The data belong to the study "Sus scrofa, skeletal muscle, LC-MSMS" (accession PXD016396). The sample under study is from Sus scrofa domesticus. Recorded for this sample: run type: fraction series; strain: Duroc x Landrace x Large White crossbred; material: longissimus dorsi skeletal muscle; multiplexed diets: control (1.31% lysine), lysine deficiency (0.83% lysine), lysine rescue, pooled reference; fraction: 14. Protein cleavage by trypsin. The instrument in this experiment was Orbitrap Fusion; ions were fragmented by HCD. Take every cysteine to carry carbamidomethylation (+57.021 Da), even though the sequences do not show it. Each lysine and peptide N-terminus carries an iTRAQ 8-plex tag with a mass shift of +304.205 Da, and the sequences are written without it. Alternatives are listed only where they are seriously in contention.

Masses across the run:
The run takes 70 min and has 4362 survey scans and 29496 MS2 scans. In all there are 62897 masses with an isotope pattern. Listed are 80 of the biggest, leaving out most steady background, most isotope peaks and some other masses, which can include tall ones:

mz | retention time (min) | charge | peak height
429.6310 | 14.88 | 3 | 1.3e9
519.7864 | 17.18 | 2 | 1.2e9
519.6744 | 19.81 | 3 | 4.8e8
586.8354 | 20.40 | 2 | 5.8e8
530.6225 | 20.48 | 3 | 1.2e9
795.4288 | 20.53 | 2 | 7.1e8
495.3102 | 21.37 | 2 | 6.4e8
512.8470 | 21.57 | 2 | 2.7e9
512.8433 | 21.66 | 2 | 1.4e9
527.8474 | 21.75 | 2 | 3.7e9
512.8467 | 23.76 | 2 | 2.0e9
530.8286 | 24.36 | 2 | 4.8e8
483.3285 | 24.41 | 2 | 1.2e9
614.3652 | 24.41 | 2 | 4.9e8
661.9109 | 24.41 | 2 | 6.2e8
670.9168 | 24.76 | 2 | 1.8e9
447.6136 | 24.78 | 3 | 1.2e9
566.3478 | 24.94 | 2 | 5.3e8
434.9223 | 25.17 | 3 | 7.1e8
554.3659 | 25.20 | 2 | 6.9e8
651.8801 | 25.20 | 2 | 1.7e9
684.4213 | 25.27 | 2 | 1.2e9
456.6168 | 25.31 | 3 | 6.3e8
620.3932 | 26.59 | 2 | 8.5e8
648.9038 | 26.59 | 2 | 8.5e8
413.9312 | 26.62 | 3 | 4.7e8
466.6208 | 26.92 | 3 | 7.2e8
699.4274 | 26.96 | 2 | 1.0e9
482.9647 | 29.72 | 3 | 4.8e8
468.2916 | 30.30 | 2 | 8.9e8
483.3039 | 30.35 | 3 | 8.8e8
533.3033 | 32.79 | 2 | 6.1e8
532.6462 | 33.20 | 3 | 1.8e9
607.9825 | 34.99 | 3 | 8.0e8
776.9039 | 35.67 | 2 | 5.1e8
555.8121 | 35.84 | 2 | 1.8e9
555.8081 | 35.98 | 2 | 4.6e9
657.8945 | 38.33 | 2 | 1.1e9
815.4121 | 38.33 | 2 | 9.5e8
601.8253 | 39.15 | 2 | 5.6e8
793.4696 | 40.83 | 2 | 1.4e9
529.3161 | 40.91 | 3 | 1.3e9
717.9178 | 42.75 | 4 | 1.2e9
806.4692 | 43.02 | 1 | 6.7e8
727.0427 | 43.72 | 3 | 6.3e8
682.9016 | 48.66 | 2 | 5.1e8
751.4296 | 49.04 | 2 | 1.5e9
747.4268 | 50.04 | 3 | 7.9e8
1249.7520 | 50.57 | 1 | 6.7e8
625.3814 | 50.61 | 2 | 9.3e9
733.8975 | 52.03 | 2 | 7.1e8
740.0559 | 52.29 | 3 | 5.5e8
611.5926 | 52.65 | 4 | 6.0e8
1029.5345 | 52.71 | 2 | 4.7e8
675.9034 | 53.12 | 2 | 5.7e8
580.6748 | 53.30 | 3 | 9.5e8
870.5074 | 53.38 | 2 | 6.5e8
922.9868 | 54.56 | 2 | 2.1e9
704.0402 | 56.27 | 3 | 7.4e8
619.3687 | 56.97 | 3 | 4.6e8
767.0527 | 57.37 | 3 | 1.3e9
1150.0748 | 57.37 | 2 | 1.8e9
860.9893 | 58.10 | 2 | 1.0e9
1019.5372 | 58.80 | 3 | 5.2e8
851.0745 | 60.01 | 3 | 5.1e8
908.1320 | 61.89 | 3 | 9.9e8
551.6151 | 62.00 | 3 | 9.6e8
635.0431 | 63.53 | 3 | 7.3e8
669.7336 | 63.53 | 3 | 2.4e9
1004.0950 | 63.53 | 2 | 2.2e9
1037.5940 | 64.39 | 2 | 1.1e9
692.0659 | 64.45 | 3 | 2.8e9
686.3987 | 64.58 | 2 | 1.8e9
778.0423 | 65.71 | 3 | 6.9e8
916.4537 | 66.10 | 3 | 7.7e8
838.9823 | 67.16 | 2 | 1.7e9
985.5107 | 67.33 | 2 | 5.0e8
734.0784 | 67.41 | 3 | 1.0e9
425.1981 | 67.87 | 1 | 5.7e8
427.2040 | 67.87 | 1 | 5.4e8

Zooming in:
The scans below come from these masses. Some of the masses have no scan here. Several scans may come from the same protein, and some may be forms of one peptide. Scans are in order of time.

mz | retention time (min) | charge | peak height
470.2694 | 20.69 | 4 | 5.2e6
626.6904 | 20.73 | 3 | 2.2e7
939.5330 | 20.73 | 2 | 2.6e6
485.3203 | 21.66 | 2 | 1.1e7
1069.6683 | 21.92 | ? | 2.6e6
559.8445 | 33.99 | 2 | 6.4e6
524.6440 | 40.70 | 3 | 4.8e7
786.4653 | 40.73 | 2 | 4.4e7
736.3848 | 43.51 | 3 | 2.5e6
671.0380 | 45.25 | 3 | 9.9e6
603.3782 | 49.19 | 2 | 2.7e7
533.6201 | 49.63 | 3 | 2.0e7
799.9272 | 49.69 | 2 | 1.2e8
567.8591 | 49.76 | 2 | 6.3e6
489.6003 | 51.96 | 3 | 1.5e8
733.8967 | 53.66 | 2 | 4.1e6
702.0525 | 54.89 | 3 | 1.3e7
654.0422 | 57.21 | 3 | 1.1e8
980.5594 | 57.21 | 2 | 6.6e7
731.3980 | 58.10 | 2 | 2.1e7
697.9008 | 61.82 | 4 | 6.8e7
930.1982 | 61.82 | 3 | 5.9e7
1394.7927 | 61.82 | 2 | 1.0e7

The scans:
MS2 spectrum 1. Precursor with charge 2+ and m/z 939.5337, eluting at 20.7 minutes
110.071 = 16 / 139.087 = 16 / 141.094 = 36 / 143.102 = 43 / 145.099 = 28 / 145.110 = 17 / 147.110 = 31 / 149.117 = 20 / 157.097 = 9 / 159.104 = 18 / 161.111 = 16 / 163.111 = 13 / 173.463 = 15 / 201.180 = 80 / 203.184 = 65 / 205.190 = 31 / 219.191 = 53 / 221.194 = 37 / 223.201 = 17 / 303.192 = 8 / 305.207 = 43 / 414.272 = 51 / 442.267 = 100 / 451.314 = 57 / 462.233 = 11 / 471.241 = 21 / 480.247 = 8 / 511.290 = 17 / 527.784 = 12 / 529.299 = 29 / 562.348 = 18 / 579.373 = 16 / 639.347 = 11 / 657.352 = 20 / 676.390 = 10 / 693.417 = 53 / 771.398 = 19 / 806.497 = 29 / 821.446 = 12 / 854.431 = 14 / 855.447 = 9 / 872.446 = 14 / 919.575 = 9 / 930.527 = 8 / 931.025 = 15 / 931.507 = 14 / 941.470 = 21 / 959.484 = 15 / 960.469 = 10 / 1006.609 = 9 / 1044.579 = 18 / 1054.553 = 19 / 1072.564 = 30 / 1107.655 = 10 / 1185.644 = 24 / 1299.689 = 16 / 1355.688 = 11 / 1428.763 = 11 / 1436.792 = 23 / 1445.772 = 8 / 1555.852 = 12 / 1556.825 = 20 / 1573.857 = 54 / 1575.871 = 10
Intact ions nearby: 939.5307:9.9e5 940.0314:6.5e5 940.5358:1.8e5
Hits:
  HSQNTSLINQK - 99%
Protein: Myosin-7 (MYH7, P79293)
Assignments:
  110.071 Imm-H
  305.207 intact tag
  414.272 a(1)
  442.267 b(1)
  451.314 y(1)
  471.241 b(6)-H2O++
  480.247 b(6)++
  511.290 b(2)-H2O
  527.784 b(7)-H2O++
  529.299 b(2)
  562.348 y(2)-NH3
  579.373 y(2)
  639.347 b(3)-H2O
  657.352 b(3)
  676.390 y(3)-NH3
  693.417 y(3)
  771.398 b(4)
  806.497 y(4)
  854.431 b(5)-H2O
  872.446 b(5)
  919.575 y(5)
  930.527 precursor-H2O++
  931.025 precursor-NH3++
  941.470 b(6)-H2O
  959.484 b(6)
  1006.609 y(6)
  1054.553 b(7)-H2O
  1072.564 b(7)
  1107.655 y(7)
  1185.644 b(8)
  1299.689 b(9)
  1436.792 y(10)

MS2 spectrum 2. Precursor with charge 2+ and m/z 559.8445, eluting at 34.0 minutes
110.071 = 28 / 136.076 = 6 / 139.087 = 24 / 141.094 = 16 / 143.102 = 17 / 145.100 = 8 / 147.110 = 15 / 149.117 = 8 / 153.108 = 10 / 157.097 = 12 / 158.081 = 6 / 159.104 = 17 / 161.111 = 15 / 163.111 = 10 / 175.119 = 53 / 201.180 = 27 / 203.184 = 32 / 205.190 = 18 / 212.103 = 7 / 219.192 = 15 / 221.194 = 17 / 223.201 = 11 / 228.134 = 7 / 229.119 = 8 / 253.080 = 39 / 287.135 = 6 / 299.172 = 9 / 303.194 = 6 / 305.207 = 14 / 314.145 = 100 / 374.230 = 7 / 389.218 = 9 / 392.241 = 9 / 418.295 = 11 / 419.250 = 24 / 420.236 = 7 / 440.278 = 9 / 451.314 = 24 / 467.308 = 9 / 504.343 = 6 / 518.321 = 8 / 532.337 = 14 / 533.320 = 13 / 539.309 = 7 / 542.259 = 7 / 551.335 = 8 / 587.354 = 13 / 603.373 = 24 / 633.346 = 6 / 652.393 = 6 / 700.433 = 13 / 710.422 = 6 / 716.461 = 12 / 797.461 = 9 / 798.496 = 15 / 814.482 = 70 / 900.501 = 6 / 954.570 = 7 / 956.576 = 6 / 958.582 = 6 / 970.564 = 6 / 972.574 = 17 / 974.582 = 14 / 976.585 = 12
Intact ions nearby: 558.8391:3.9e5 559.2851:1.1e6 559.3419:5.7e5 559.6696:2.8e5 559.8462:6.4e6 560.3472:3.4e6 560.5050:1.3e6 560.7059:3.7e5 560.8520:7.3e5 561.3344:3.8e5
Hits:
  NIAIVER - 95%
Protein: Myosin-7 (MYH7, P79293)
Assignments:
  175.119 y(1)
  287.135 y(2)-NH3
  419.250 b(1)
  504.343 a(2)
  532.337 b(2)
  551.335 precursor-NH3++
  587.354 y(5)
  603.373 b(3)
  700.433 y(6)
  716.461 b(4)
  798.496 b(5)-NH3

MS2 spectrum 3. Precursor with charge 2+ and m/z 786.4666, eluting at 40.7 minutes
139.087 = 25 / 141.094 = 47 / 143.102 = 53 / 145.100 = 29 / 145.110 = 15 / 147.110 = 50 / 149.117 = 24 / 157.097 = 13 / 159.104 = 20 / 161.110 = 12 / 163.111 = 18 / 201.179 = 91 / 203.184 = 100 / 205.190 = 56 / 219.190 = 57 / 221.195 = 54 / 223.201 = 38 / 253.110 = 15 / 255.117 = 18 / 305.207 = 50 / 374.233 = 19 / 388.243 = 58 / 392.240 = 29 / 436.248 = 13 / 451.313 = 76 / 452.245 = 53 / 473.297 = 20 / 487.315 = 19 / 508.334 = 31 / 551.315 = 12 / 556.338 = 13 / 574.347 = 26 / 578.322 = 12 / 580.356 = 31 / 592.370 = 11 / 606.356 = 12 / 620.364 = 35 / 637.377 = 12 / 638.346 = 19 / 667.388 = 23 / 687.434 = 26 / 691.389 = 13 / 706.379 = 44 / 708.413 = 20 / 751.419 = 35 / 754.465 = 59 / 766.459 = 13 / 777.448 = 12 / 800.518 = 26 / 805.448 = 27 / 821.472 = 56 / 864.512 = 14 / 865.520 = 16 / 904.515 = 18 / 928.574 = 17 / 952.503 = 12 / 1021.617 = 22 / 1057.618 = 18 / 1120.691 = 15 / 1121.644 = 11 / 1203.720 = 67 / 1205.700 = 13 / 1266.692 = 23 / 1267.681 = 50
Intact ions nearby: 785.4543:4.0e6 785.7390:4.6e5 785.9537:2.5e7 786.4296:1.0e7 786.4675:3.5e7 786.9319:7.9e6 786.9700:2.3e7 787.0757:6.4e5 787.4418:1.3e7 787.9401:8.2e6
Hits:
  M[Oxidation]VSLLQEK - 99%
Protein: Myosin-7 (MYH7, P79293)
Assignments:
  451.313 y(1)
  452.245 b(1)
  487.315 b(2)-CH4SO
  551.315 b(2)
  574.347 b(3)-CH4SO
  580.356 y(2)
  638.346 b(3)
  687.434 b(4)-CH4SO
  691.389 y(3)-NH3
  708.413 y(3)
  751.419 b(4)
  754.465 precursor-CH4SO++
  777.448 precursor-H2O++
  800.518 b(5)-CH4SO
  864.512 b(5)
  928.574 b(6)-CH4SO
  1021.617 y(6)
  1057.618 b(7)-CH4SO
  1120.691 y(7)

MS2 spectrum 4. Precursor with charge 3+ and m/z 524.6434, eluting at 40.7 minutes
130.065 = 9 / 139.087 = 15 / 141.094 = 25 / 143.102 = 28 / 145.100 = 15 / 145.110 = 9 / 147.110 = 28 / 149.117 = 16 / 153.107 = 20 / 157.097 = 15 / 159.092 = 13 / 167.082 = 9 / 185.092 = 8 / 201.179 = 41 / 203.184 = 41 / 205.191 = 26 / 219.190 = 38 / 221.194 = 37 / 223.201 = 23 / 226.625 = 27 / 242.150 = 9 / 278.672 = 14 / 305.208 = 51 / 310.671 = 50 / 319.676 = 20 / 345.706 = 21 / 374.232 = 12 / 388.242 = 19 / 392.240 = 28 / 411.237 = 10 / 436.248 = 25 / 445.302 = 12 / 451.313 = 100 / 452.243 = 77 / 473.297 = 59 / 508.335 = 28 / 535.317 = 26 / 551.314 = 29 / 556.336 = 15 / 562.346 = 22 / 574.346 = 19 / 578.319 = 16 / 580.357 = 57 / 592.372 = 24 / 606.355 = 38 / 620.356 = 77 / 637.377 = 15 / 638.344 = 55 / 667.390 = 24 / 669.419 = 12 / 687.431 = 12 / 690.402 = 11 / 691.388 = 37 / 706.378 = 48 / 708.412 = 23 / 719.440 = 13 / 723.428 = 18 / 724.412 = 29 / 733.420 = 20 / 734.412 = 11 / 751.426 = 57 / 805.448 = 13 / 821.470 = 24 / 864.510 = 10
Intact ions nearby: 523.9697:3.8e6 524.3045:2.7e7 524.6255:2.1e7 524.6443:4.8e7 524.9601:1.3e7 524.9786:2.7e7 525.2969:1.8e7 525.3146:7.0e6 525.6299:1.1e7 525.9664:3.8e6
The same neutral mass as scan 3, in a different charge state and at about the same time. The peaks in common include scan 3's b(1), b(2), b(3), b(4), b(5), y(1), y(2) and y(3).
Hits:
  M[Oxidation]VSLLQEK - 99%
Protein: Myosin-7 (MYH7, P79293)
Assignments:
  305.208 intact tag
  345.706 y(3)-H2O++
  374.232 y(7)+++
  451.313 y(1)
  452.243 b(1)
  551.314 b(2)
  562.346 y(2)-H2O
  574.346 b(3)-CH4SO
  580.357 y(2)
  638.344 b(3)
  687.431 b(4)-CH4SO
  690.402 y(3)-H2O
  691.388 y(3)-NH3
  708.412 y(3)
  723.428 a(4)
  733.420 b(4)-H2O
  751.426 b(4)
  864.510 b(5)

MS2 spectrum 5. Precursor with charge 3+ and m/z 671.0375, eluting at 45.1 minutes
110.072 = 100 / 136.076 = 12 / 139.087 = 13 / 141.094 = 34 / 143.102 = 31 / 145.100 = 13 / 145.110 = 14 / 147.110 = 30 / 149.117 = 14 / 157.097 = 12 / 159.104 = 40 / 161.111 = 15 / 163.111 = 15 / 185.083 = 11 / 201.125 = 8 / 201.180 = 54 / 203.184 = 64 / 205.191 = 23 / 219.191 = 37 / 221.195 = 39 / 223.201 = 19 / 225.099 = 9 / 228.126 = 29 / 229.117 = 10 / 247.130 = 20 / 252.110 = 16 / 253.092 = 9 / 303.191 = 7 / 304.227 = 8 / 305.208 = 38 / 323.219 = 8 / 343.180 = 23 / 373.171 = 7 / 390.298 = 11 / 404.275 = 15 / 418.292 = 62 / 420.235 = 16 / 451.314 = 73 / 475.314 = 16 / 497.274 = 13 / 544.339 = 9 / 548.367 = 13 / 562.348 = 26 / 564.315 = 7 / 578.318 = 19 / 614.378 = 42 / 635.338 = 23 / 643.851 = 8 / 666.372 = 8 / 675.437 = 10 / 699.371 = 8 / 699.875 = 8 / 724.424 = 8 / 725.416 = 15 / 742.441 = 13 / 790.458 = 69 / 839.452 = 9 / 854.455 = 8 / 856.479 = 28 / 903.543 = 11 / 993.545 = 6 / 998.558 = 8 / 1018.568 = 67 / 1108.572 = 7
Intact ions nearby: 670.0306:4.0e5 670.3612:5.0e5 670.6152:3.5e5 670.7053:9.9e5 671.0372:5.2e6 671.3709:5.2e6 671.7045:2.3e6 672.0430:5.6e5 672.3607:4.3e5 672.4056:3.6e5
Hits:
  LGSLDIDHNQYK - 99%
Protein: Myosin-7 (MYH7, P79293)
Assignments:
  110.072 Imm-H
  136.076 Imm-Y
  201.125 internal SL
  225.099 internal DH-CO
  229.117 internal LD
  252.110 internal HN
  253.092 internal DH
  373.171 internal GSLD
  390.298 a(1)
  418.292 b(1)
  420.235 y(4)-NH3++
  451.314 y(1)
  475.314 b(2)
  497.274 y(5)++
  544.339 b(3)-H2O
  562.348 b(3)
  578.318 b(8)++
  614.378 y(2)
  635.338 b(9)++
  675.437 b(4)
  699.371 b(10)++
  699.875 b(10)++ isotope
  724.424 y(3)-H2O
  725.416 y(3)-NH3
  742.441 y(3)
  790.458 b(5)
  839.452 y(4)-NH3
  856.479 y(4)
  903.543 b(6)
  993.545 y(5)
  1018.568 b(7)
  1108.572 y(6)

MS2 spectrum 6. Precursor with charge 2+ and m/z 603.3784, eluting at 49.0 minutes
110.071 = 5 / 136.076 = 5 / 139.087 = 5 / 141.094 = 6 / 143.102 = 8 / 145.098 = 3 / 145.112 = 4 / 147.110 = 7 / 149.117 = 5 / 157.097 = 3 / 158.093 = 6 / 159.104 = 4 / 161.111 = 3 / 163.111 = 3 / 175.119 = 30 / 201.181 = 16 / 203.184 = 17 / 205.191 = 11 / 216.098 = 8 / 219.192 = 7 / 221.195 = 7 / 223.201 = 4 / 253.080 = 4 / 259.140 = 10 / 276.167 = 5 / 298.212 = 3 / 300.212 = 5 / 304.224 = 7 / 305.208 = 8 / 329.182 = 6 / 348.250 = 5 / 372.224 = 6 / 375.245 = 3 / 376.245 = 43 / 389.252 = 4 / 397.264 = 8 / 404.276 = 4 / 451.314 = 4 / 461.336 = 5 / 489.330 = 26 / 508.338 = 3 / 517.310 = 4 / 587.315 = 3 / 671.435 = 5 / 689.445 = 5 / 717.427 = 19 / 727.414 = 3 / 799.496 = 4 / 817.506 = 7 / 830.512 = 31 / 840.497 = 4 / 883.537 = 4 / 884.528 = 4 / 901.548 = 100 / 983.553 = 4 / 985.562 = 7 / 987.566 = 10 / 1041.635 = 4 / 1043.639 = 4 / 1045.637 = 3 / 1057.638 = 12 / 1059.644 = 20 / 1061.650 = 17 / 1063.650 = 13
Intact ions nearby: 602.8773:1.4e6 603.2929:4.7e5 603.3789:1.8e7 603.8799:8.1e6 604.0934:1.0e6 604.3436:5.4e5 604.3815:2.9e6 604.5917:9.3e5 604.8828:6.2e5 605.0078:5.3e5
Hits:
  ALISQLTR - 99%
Protein: Myosin-7 (MYH7, P79293)
Assignments:
  158.093 y(1)-NH3
  175.119 y(1)
  259.140 y(2)-NH3
  276.167 y(2)
  329.182 internal ISQ
  348.250 a(1)
  372.224 y(3)-NH3
  376.245 b(1)
  389.252 y(3)
  461.336 a(2)
  489.330 b(2)
  517.310 y(4)
  587.315 y(5)-NH3
  671.435 b(4)-H2O
  689.445 b(4)
  717.427 y(6)
  799.496 b(5)-H2O
  817.506 b(5)
  830.512 y(7)

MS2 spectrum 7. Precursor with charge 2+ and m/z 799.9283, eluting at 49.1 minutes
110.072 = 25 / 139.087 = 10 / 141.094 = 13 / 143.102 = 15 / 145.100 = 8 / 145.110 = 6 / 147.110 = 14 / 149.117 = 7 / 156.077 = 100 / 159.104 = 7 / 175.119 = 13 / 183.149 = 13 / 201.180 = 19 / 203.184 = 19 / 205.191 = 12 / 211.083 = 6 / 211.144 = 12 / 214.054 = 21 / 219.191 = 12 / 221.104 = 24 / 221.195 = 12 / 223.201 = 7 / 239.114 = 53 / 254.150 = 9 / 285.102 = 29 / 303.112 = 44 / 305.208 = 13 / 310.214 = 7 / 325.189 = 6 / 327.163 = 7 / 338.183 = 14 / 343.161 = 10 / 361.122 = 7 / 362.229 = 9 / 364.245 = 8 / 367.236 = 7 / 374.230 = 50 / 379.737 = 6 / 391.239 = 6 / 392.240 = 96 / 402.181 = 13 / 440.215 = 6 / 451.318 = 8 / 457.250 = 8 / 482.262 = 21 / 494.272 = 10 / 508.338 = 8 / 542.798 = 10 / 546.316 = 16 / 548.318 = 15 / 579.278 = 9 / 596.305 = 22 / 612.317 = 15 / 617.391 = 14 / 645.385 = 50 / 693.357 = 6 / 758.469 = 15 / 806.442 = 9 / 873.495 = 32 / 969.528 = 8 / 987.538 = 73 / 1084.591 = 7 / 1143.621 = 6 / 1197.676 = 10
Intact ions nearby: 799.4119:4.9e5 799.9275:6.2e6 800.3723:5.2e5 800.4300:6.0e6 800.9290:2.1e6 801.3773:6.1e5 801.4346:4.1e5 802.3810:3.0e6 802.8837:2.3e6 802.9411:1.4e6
Hits:
  SPGVIDNPLVM[Oxidation]H - 99%
Protein: Myosin-7 (MYH7, P79293)
Assignments:
  110.072 Imm-H
  156.077 y(1)
  183.149 internal PL-CO
  211.144 internal PL
  239.114 y(2)-CH4SO
  254.150 internal PGV
  285.102 y(2)-H2O
  303.112 y(2)
  310.214 internal PLV
  338.183 y(3)-CH4SO
  343.161 internal IDN
  364.245 a(1)
  367.236 internal PGVI
  392.240 b(1)
  402.181 y(3)
  440.215 internal IDNP
  457.250 internal PLVM[Oxidation]
  482.262 internal PGVID
  546.316 b(3)
  548.318 y(5)-CH4SO
  596.305 internal PGVIDN
  612.317 y(5)
  617.391 a(4)
  645.385 b(4)
  758.469 b(5)
  873.495 b(6)
  969.528 b(7)-H2O
  987.538 b(7)
  1084.591 b(8)
  1197.676 b(9)

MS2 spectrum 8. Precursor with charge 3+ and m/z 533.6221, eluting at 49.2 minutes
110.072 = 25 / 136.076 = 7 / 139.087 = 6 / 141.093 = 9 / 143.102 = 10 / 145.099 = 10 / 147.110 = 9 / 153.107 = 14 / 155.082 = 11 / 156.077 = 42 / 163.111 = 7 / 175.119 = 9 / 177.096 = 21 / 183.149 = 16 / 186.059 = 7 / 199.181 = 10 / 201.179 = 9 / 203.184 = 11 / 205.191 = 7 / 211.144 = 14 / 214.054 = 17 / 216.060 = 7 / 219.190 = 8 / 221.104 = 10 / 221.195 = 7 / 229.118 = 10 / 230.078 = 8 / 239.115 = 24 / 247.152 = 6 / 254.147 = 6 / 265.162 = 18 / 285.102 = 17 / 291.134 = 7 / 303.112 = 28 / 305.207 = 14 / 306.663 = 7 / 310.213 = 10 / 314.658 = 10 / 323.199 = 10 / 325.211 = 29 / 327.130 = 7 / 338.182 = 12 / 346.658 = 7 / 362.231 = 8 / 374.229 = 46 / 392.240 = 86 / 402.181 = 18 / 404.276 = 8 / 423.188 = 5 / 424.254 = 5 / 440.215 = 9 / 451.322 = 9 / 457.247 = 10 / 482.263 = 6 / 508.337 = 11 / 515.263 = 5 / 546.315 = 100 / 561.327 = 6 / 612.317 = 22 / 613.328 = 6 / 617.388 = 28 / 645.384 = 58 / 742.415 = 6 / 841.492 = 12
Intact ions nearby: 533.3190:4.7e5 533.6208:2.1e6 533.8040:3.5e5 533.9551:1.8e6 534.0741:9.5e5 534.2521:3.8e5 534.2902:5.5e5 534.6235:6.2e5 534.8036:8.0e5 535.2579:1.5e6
The same neutral mass as scan 7, in a different charge state and at about the same time. Shared peaks include scan 7's b(1), b(3), b(4), y(1), y(2), y(3) and y(5).
Hits:
  SPGVIDNPLVM[Oxidation]H - 99%
Protein: Myosin-7 (MYH7, P79293)
Assignments:
  110.072 Imm-H
  156.077 y(1)
  239.115 y(2)-CH4SO
  254.147 internal PGV
  285.102 y(2)-H2O
  303.112 y(2)
  306.663 y(5)++
  310.213 internal PLV
  327.130 internal DNP
  338.182 y(3)-CH4SO
  392.240 b(1)
  402.181 y(3)
  424.254 internal NPLV
  440.215 internal IDNP
  457.247 internal PLVM[Oxidation]
  482.263 internal PGVID
  515.263 y(4)
  546.315 b(3)
  612.317 y(5)
  617.388 a(4)
  645.384 b(4)

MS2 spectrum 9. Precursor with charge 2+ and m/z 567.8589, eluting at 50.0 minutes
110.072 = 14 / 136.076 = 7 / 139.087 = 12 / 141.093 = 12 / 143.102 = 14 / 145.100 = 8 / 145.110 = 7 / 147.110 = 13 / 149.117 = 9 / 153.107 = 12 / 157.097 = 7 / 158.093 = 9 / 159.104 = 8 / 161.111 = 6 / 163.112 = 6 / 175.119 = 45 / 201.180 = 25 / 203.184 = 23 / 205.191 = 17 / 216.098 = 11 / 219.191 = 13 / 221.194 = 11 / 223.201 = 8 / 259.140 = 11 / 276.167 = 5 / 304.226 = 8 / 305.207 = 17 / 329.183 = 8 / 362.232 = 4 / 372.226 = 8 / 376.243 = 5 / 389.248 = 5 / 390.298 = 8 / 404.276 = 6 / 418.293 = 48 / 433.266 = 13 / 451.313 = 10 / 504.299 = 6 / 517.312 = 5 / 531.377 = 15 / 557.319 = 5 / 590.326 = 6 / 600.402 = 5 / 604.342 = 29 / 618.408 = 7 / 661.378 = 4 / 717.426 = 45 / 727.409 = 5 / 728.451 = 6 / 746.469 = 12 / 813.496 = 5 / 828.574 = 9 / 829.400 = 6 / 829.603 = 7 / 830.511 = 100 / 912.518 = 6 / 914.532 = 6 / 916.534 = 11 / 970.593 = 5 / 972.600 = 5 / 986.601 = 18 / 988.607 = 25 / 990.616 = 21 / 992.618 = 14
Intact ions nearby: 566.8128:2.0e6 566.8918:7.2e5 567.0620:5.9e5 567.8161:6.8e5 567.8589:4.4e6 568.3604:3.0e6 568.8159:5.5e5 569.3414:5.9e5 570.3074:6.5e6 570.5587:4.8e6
Relative to scan 6, the neutral mass is about 71.04 Da lighter. The peaks in common include that scan's y(1), y(2), y(3), y(4) and y(6). Moved by the same mass: scan 6's b(2) to 418.293 (b(1) here), b(4) to 618.408 (b(3) here), b(5) to 746.469 (b(4) here).
Hits:
  LISQLTR - 99%
Protein: Myosin-7 (MYH7, P79293)
Assignments:
  158.093 y(1)-NH3
  175.119 y(1)
  259.140 y(2)-NH3
  276.167 y(2)
  329.183 internal ISQ
  372.226 y(3)-NH3
  389.248 y(3)
  390.298 a(1)
  418.293 b(1)
  517.312 y(4)
  531.377 b(2)
  600.402 b(3)-H2O
  604.342 y(5)
  618.408 b(3)
  717.426 y(6)
  728.451 b(4)-H2O
  746.469 b(4)

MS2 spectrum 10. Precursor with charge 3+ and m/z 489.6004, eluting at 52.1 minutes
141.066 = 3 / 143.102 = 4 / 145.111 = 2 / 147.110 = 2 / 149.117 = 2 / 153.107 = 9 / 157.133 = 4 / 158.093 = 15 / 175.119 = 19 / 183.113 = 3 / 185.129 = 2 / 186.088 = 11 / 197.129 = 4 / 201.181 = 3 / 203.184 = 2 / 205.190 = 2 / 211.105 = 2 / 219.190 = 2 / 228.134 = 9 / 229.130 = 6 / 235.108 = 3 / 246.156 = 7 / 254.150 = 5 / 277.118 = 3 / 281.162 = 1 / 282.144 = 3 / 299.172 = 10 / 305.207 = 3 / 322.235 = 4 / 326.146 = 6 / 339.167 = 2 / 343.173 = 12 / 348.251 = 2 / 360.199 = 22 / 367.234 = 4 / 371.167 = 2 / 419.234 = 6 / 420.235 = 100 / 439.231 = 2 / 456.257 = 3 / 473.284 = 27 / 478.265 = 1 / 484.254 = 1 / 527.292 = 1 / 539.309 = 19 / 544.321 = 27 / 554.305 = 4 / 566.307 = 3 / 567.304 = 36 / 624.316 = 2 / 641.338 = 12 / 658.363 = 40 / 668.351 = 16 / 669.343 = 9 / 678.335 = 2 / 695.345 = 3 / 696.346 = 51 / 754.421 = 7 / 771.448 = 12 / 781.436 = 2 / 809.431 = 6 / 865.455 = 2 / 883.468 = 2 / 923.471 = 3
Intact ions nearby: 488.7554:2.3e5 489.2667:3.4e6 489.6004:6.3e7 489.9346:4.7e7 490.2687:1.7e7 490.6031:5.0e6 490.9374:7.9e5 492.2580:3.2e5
Hits:
  DFELNALNAR - 99%
Protein: Myosin-7 (MYH7, P79293)
Assignments:
  157.133 internal AL-CO
  158.093 y(1)-NH3
  175.119 y(1)
  185.129 internal AL
  186.088 internal NA
  228.134 internal LN
  229.130 y(2)-NH3
  246.156 y(2)
  277.118 internal FE
  299.172 internal LNA
  343.173 y(3)-NH3
  360.199 y(3)
  420.235 b(1)
  456.257 y(4)-NH3
  473.284 y(4)
  527.292 y(5)-NH3
  539.309 a(2)
  544.321 y(5)
  567.304 b(2)
  641.338 y(6)-NH3
  658.363 y(6)
  668.351 a(3)
  678.335 b(3)-H2O
  696.346 b(3)
  754.421 y(7)-NH3
  771.448 y(7)
  781.436 a(4)
  809.431 b(4)
  883.468 y(8)-NH3
  923.471 b(5)

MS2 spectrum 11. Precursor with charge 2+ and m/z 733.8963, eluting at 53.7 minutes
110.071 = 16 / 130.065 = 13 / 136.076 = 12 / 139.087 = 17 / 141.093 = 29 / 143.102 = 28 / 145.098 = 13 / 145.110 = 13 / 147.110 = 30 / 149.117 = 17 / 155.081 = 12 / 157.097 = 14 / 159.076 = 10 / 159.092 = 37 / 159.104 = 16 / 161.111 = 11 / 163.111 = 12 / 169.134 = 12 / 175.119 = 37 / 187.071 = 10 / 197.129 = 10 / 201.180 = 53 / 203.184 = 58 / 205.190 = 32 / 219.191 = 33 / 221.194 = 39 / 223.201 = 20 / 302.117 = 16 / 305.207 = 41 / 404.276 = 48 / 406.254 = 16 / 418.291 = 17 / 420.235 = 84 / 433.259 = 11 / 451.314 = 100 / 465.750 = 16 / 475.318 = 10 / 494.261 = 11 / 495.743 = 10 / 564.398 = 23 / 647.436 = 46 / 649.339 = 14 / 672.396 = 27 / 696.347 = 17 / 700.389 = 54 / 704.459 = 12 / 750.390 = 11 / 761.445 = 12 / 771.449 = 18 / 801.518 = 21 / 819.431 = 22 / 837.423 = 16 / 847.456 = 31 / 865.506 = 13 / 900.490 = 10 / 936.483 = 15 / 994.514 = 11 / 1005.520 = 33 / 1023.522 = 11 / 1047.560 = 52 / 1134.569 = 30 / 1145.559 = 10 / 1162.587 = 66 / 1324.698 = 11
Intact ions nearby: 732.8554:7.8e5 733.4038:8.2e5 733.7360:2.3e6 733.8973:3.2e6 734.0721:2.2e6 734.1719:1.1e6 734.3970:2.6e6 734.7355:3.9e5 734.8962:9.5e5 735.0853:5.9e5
Same neutral mass as scan 10, in a different charge state, but 2 min later. Recurring here: that scan's b(1), b(3), y(1) and y(7).
Hits:
  DFELNALNAR - 90%
Protein: Myosin-7 (MYH7, P79293)
Assignments:
  175.119 y(1)
  420.235 b(1)
  696.347 b(3)
  771.449 y(7)
  900.490 y(8)
  994.514 b(6)
  1047.560 y(9)

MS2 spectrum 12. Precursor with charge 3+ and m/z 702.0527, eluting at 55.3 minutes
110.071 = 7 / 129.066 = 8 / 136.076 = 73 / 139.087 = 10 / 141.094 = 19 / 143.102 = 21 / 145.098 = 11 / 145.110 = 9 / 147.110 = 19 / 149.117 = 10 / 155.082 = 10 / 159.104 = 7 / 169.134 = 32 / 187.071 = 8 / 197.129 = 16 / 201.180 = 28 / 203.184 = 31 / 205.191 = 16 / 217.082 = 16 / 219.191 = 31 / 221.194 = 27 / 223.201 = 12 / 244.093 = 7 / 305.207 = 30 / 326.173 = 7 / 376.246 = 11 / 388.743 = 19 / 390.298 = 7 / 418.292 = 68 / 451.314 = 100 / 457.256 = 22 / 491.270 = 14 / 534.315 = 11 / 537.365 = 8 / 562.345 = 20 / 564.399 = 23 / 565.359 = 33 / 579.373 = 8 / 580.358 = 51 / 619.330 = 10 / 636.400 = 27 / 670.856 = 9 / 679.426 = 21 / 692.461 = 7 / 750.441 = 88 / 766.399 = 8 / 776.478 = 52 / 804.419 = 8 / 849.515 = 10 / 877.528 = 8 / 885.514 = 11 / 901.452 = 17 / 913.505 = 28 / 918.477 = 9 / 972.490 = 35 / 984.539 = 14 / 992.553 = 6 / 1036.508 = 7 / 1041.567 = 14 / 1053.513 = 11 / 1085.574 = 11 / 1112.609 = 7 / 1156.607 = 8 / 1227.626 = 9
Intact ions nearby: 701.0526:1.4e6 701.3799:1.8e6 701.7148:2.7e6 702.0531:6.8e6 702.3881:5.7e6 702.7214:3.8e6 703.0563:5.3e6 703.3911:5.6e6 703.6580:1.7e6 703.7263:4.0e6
Hits:
  LFANYAGADTPVEK - 99%
Protein: Myosin-7 (MYH7, P79293)
Assignments:
  129.066 internal AG
  136.076 Imm-Y
  169.134 internal PV-CO
  187.071 internal AD
  197.129 internal PV
  217.082 internal DT
  244.093 internal GAD
  388.743 y(4)++
  390.298 a(1)
  418.292 b(1)
  451.314 y(1)
  537.365 a(2)
  562.345 y(2)-H2O
  565.359 b(2)
  580.358 y(2)
  636.400 b(3)
  679.426 y(3)
  750.441 b(4)
  776.478 y(4)
  877.528 y(5)
  885.514 a(5)
  913.505 b(5)
  984.539 b(6)
  992.553 y(6)
  1041.567 b(7)
  1112.609 b(8)
  1227.626 b(9)

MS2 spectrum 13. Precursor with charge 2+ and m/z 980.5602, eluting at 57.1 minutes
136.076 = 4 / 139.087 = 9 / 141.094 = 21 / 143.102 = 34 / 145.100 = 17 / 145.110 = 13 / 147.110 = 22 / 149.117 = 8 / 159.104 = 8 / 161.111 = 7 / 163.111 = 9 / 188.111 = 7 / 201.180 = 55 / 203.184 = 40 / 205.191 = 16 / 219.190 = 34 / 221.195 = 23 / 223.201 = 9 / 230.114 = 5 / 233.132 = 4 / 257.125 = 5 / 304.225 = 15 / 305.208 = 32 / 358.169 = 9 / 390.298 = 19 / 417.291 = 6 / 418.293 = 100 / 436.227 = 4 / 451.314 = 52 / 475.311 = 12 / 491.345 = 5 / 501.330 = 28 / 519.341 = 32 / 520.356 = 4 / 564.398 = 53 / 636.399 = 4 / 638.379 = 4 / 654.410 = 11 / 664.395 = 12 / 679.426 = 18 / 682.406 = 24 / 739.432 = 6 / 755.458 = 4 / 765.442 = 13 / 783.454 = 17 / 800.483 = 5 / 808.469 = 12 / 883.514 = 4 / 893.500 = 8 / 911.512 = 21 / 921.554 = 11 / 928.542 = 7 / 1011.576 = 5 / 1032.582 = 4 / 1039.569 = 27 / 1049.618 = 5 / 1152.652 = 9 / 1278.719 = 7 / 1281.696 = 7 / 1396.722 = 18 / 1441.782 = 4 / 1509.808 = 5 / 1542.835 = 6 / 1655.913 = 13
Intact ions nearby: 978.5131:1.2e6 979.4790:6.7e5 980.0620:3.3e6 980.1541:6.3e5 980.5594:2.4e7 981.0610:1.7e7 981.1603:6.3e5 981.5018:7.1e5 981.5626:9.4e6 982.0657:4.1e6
Hits:
  LTYTQQLEDLK - 99%
Protein: Myosin-7 (MYH7, P79293)
Assignments:
  136.076 Imm-Y
  230.114 internal TQ
  257.125 internal QQ
  358.169 internal TQQ
  390.298 a(1)
  418.293 b(1)
  451.314 y(1)
  491.345 a(2)
  501.330 b(2)-H2O
  519.341 b(2)
  564.398 y(2)
  654.410 a(3)
  664.395 b(3)-H2O
  679.426 y(3)
  682.406 b(3)
  755.458 a(4)
  765.442 b(4)-H2O
  783.454 b(4)
  808.469 y(4)
  883.514 a(5)
  893.500 b(5)-H2O
  911.512 b(5)
  921.554 y(5)
  1011.576 a(6)
  1032.582 y(6)-NH3
  1039.569 b(6)
  1049.618 y(6)
  1152.652 b(7)
  1278.719 y(8)
  1281.696 b(8)
  1396.722 b(9)
  1441.782 y(9)
  1509.808 b(10)
  1542.835 y(10)

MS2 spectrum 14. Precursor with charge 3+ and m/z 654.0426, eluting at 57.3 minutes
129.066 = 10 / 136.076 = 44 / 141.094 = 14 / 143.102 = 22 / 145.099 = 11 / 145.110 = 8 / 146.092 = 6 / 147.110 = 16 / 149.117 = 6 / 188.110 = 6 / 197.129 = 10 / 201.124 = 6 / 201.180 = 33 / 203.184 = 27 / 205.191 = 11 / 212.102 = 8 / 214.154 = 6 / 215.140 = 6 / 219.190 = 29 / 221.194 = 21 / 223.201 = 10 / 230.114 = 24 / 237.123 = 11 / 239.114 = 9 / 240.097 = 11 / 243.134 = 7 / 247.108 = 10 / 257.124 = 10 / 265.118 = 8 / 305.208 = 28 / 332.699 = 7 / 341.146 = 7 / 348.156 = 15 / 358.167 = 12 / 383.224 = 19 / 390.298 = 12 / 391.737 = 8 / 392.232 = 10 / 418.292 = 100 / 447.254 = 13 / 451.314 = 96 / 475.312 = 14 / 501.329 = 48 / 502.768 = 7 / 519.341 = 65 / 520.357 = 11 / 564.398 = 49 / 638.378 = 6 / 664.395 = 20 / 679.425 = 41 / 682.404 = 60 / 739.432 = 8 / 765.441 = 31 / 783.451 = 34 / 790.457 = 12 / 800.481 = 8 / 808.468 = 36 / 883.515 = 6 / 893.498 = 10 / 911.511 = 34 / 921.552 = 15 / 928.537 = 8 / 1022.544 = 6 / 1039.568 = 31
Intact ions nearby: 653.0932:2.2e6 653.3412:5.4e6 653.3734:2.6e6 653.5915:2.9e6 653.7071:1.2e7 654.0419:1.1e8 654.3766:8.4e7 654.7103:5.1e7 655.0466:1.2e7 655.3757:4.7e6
The same neutral mass as scan 13, at another charge and at about the same time. The peaks in common include scan 13's b(4), b(5), b(6), y(1), y(2), y(3), y(4) and y(5).
Hits:
  LTYTQQLEDLK - 99%
Protein: Myosin-7 (MYH7, P79293)
Assignments:
  136.076 Imm-Y
  212.102 internal TQ-H2O
  230.114 internal TQ
  237.123 internal TY-CO
  243.134 internal LE
  247.108 internal TY-H2O
  257.124 internal QQ
  265.118 internal TY
  390.298 a(1)
  418.292 b(1)
  451.314 y(1)
  501.329 b(2)-H2O
  519.341 b(2)
  564.398 y(2)
  664.395 b(3)-H2O
  679.425 y(3)
  682.404 b(3)
  765.441 b(4)-H2O
  783.451 b(4)
  790.457 y(4)-H2O
  808.468 y(4)
  883.515 a(5)
  893.498 b(5)-H2O
  911.511 b(5)
  921.552 y(5)
  1022.544 b(6)-NH3
  1039.568 b(6)

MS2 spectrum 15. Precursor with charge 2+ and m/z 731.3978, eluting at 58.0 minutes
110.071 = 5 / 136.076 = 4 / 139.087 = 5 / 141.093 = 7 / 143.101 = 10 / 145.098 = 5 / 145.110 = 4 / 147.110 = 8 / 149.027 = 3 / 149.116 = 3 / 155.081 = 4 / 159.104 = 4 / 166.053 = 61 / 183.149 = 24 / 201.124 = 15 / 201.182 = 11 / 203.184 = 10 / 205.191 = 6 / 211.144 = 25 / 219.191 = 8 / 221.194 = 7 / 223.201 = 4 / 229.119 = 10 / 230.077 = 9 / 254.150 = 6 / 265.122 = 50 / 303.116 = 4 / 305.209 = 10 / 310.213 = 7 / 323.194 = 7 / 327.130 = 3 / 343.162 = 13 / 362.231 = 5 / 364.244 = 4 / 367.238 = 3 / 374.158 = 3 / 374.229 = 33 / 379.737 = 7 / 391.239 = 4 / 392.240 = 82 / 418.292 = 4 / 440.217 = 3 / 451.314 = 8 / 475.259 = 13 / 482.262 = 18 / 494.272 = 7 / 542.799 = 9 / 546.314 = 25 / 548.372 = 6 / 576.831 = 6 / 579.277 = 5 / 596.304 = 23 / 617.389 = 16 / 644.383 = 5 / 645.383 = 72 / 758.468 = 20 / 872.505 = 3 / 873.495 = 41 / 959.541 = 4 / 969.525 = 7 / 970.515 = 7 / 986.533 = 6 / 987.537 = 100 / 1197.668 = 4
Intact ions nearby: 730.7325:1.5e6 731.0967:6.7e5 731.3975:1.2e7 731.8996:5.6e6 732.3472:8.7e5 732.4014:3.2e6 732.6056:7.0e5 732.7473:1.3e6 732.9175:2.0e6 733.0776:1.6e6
Relative to scan 7, this peptide measures about 137.06 Da lighter. Shared peaks include that scan's b(1), b(3), b(4), b(5), b(6), b(7) and b(9). Moved by the same mass: that scan's y(2) to 166.053 (y(1) here), y(3) to 265.122 (y(2) here), y(5) to 475.259 (y(4) here).
Hits:
  SPGVIDNPLVM[Oxidation] - 99%
Protein: Myosin-7 (MYH7, P79293)
Assignments:
  155.081 internal PG
  166.053 y(1)
  183.149 internal PL-CO
  201.124 y(2)-CH4SO
  211.144 internal PL
  229.119 internal ID
  230.077 internal DN
  254.150 internal PGV
  265.122 y(2)
  305.209 intact tag
  310.213 internal PLV
  327.130 internal DNP
  343.162 internal IDN
  364.244 a(1)
  392.240 b(1)
  475.259 y(4)
  482.262 internal PGVID
  546.314 b(3)
  596.304 internal PGVIDN
  617.389 a(4)
  645.383 b(4)
  758.468 b(5)
  873.495 b(6)
  959.541 a(7)
  969.525 b(7)-H2O
  970.515 b(7)-NH3
  987.537 b(7)
  1197.668 b(9)

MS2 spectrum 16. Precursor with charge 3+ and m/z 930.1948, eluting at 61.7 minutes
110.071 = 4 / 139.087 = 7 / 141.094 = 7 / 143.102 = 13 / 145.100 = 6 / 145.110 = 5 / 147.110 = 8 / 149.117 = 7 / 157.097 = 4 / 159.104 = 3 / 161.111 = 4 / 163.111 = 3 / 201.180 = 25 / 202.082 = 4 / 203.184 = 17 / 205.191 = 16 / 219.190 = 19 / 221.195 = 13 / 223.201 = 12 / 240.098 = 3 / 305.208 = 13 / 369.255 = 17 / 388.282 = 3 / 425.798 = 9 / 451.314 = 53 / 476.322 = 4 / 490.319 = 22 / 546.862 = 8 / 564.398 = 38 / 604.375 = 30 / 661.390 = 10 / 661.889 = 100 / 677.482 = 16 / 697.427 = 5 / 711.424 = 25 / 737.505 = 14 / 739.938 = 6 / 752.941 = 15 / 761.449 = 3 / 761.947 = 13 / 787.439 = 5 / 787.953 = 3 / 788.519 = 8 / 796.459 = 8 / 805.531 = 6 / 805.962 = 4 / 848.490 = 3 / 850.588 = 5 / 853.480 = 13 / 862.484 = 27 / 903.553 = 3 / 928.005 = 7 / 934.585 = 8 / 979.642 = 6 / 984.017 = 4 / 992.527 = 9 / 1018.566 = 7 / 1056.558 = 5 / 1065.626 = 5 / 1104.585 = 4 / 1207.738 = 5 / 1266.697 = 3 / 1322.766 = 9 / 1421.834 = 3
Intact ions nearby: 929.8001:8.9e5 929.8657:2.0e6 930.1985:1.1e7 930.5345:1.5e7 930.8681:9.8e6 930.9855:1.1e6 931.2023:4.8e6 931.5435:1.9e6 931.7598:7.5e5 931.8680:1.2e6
Hits:
  KLELDDVTSNMEQIIK - 99%
Protein: Myosin-7 (MYH7, P79293)
Assignments:
  202.082 internal SN
  369.255 b(1)++
  425.798 b(2)++
  451.314 y(1)
  490.319 b(3)++
  546.862 b(4)++
  564.398 y(2)
  604.375 b(5)++
  661.889 b(6)++
  677.482 y(3)
  711.424 b(7)++
  737.505 b(1)
  752.941 b(8)-H2O++
  761.947 b(8)++
  788.519 y(4)-NH3
  796.459 b(9)-H2O++
  805.531 y(4)
  850.588 b(2)
  853.480 b(10)-H2O++
  862.484 b(10)++
  928.005 b(11)++
  934.585 y(5)
  979.642 b(3)
  984.017 b(12)-NH3++
  992.527 b(12)++
  1056.558 b(13)++
  1065.626 y(6)
  1104.585 b(14)-NH3++
  1207.738 b(5)
  1266.697 y(8)
  1322.766 b(6)
  1421.834 b(7)

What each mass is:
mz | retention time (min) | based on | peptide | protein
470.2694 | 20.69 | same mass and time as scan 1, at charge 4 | HSQNTSLINQK | MYH7
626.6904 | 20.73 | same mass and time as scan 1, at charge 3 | HSQNTSLINQK | MYH7
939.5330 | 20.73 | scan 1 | HSQNTSLINQK | MYH7
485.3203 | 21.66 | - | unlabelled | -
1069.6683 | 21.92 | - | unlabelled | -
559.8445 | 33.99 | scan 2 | NIAIVER | MYH7
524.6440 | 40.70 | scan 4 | M[Oxidation]VSLLQEK | MYH7
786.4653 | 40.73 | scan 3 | M[Oxidation]VSLLQEK | MYH7
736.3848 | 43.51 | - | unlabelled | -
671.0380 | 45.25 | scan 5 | LGSLDIDHNQYK | MYH7
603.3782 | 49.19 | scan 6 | ALISQLTR | MYH7
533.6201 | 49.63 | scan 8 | SPGVIDNPLVM[Oxidation]H | MYH7
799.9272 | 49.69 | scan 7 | SPGVIDNPLVM[Oxidation]H | MYH7
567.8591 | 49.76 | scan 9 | LISQLTR | MYH7
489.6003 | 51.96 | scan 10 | DFELNALNAR | MYH7
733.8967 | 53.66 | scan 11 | DFELNALNAR | MYH7
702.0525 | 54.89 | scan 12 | LFANYAGADTPVEK | MYH7
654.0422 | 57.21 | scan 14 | LTYTQQLEDLK | MYH7
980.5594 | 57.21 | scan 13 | LTYTQQLEDLK | MYH7
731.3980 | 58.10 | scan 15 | SPGVIDNPLVM[Oxidation] | MYH7
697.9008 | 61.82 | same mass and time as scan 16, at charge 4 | KLELDDVTSNMEQIIK | MYH7
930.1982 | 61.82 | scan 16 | KLELDDVTSNMEQIIK | MYH7
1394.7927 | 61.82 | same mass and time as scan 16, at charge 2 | KLELDDVTSNMEQIIK | MYH7

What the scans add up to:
- Scans 1, 2, 3, 4, 5, 6, 7, 8, 9, 10, 11, 12, 13, 14, 15 and 16: 12 peptides of Myosin-7 (MYH7, P79293). These scans cover residues 620-633, 680-691, 746-757, 877-884, 1084-1093, 1225-1240, 1296-1303, 1306-1316, 1670-1676 and 1717-1727 of its 1935 residues.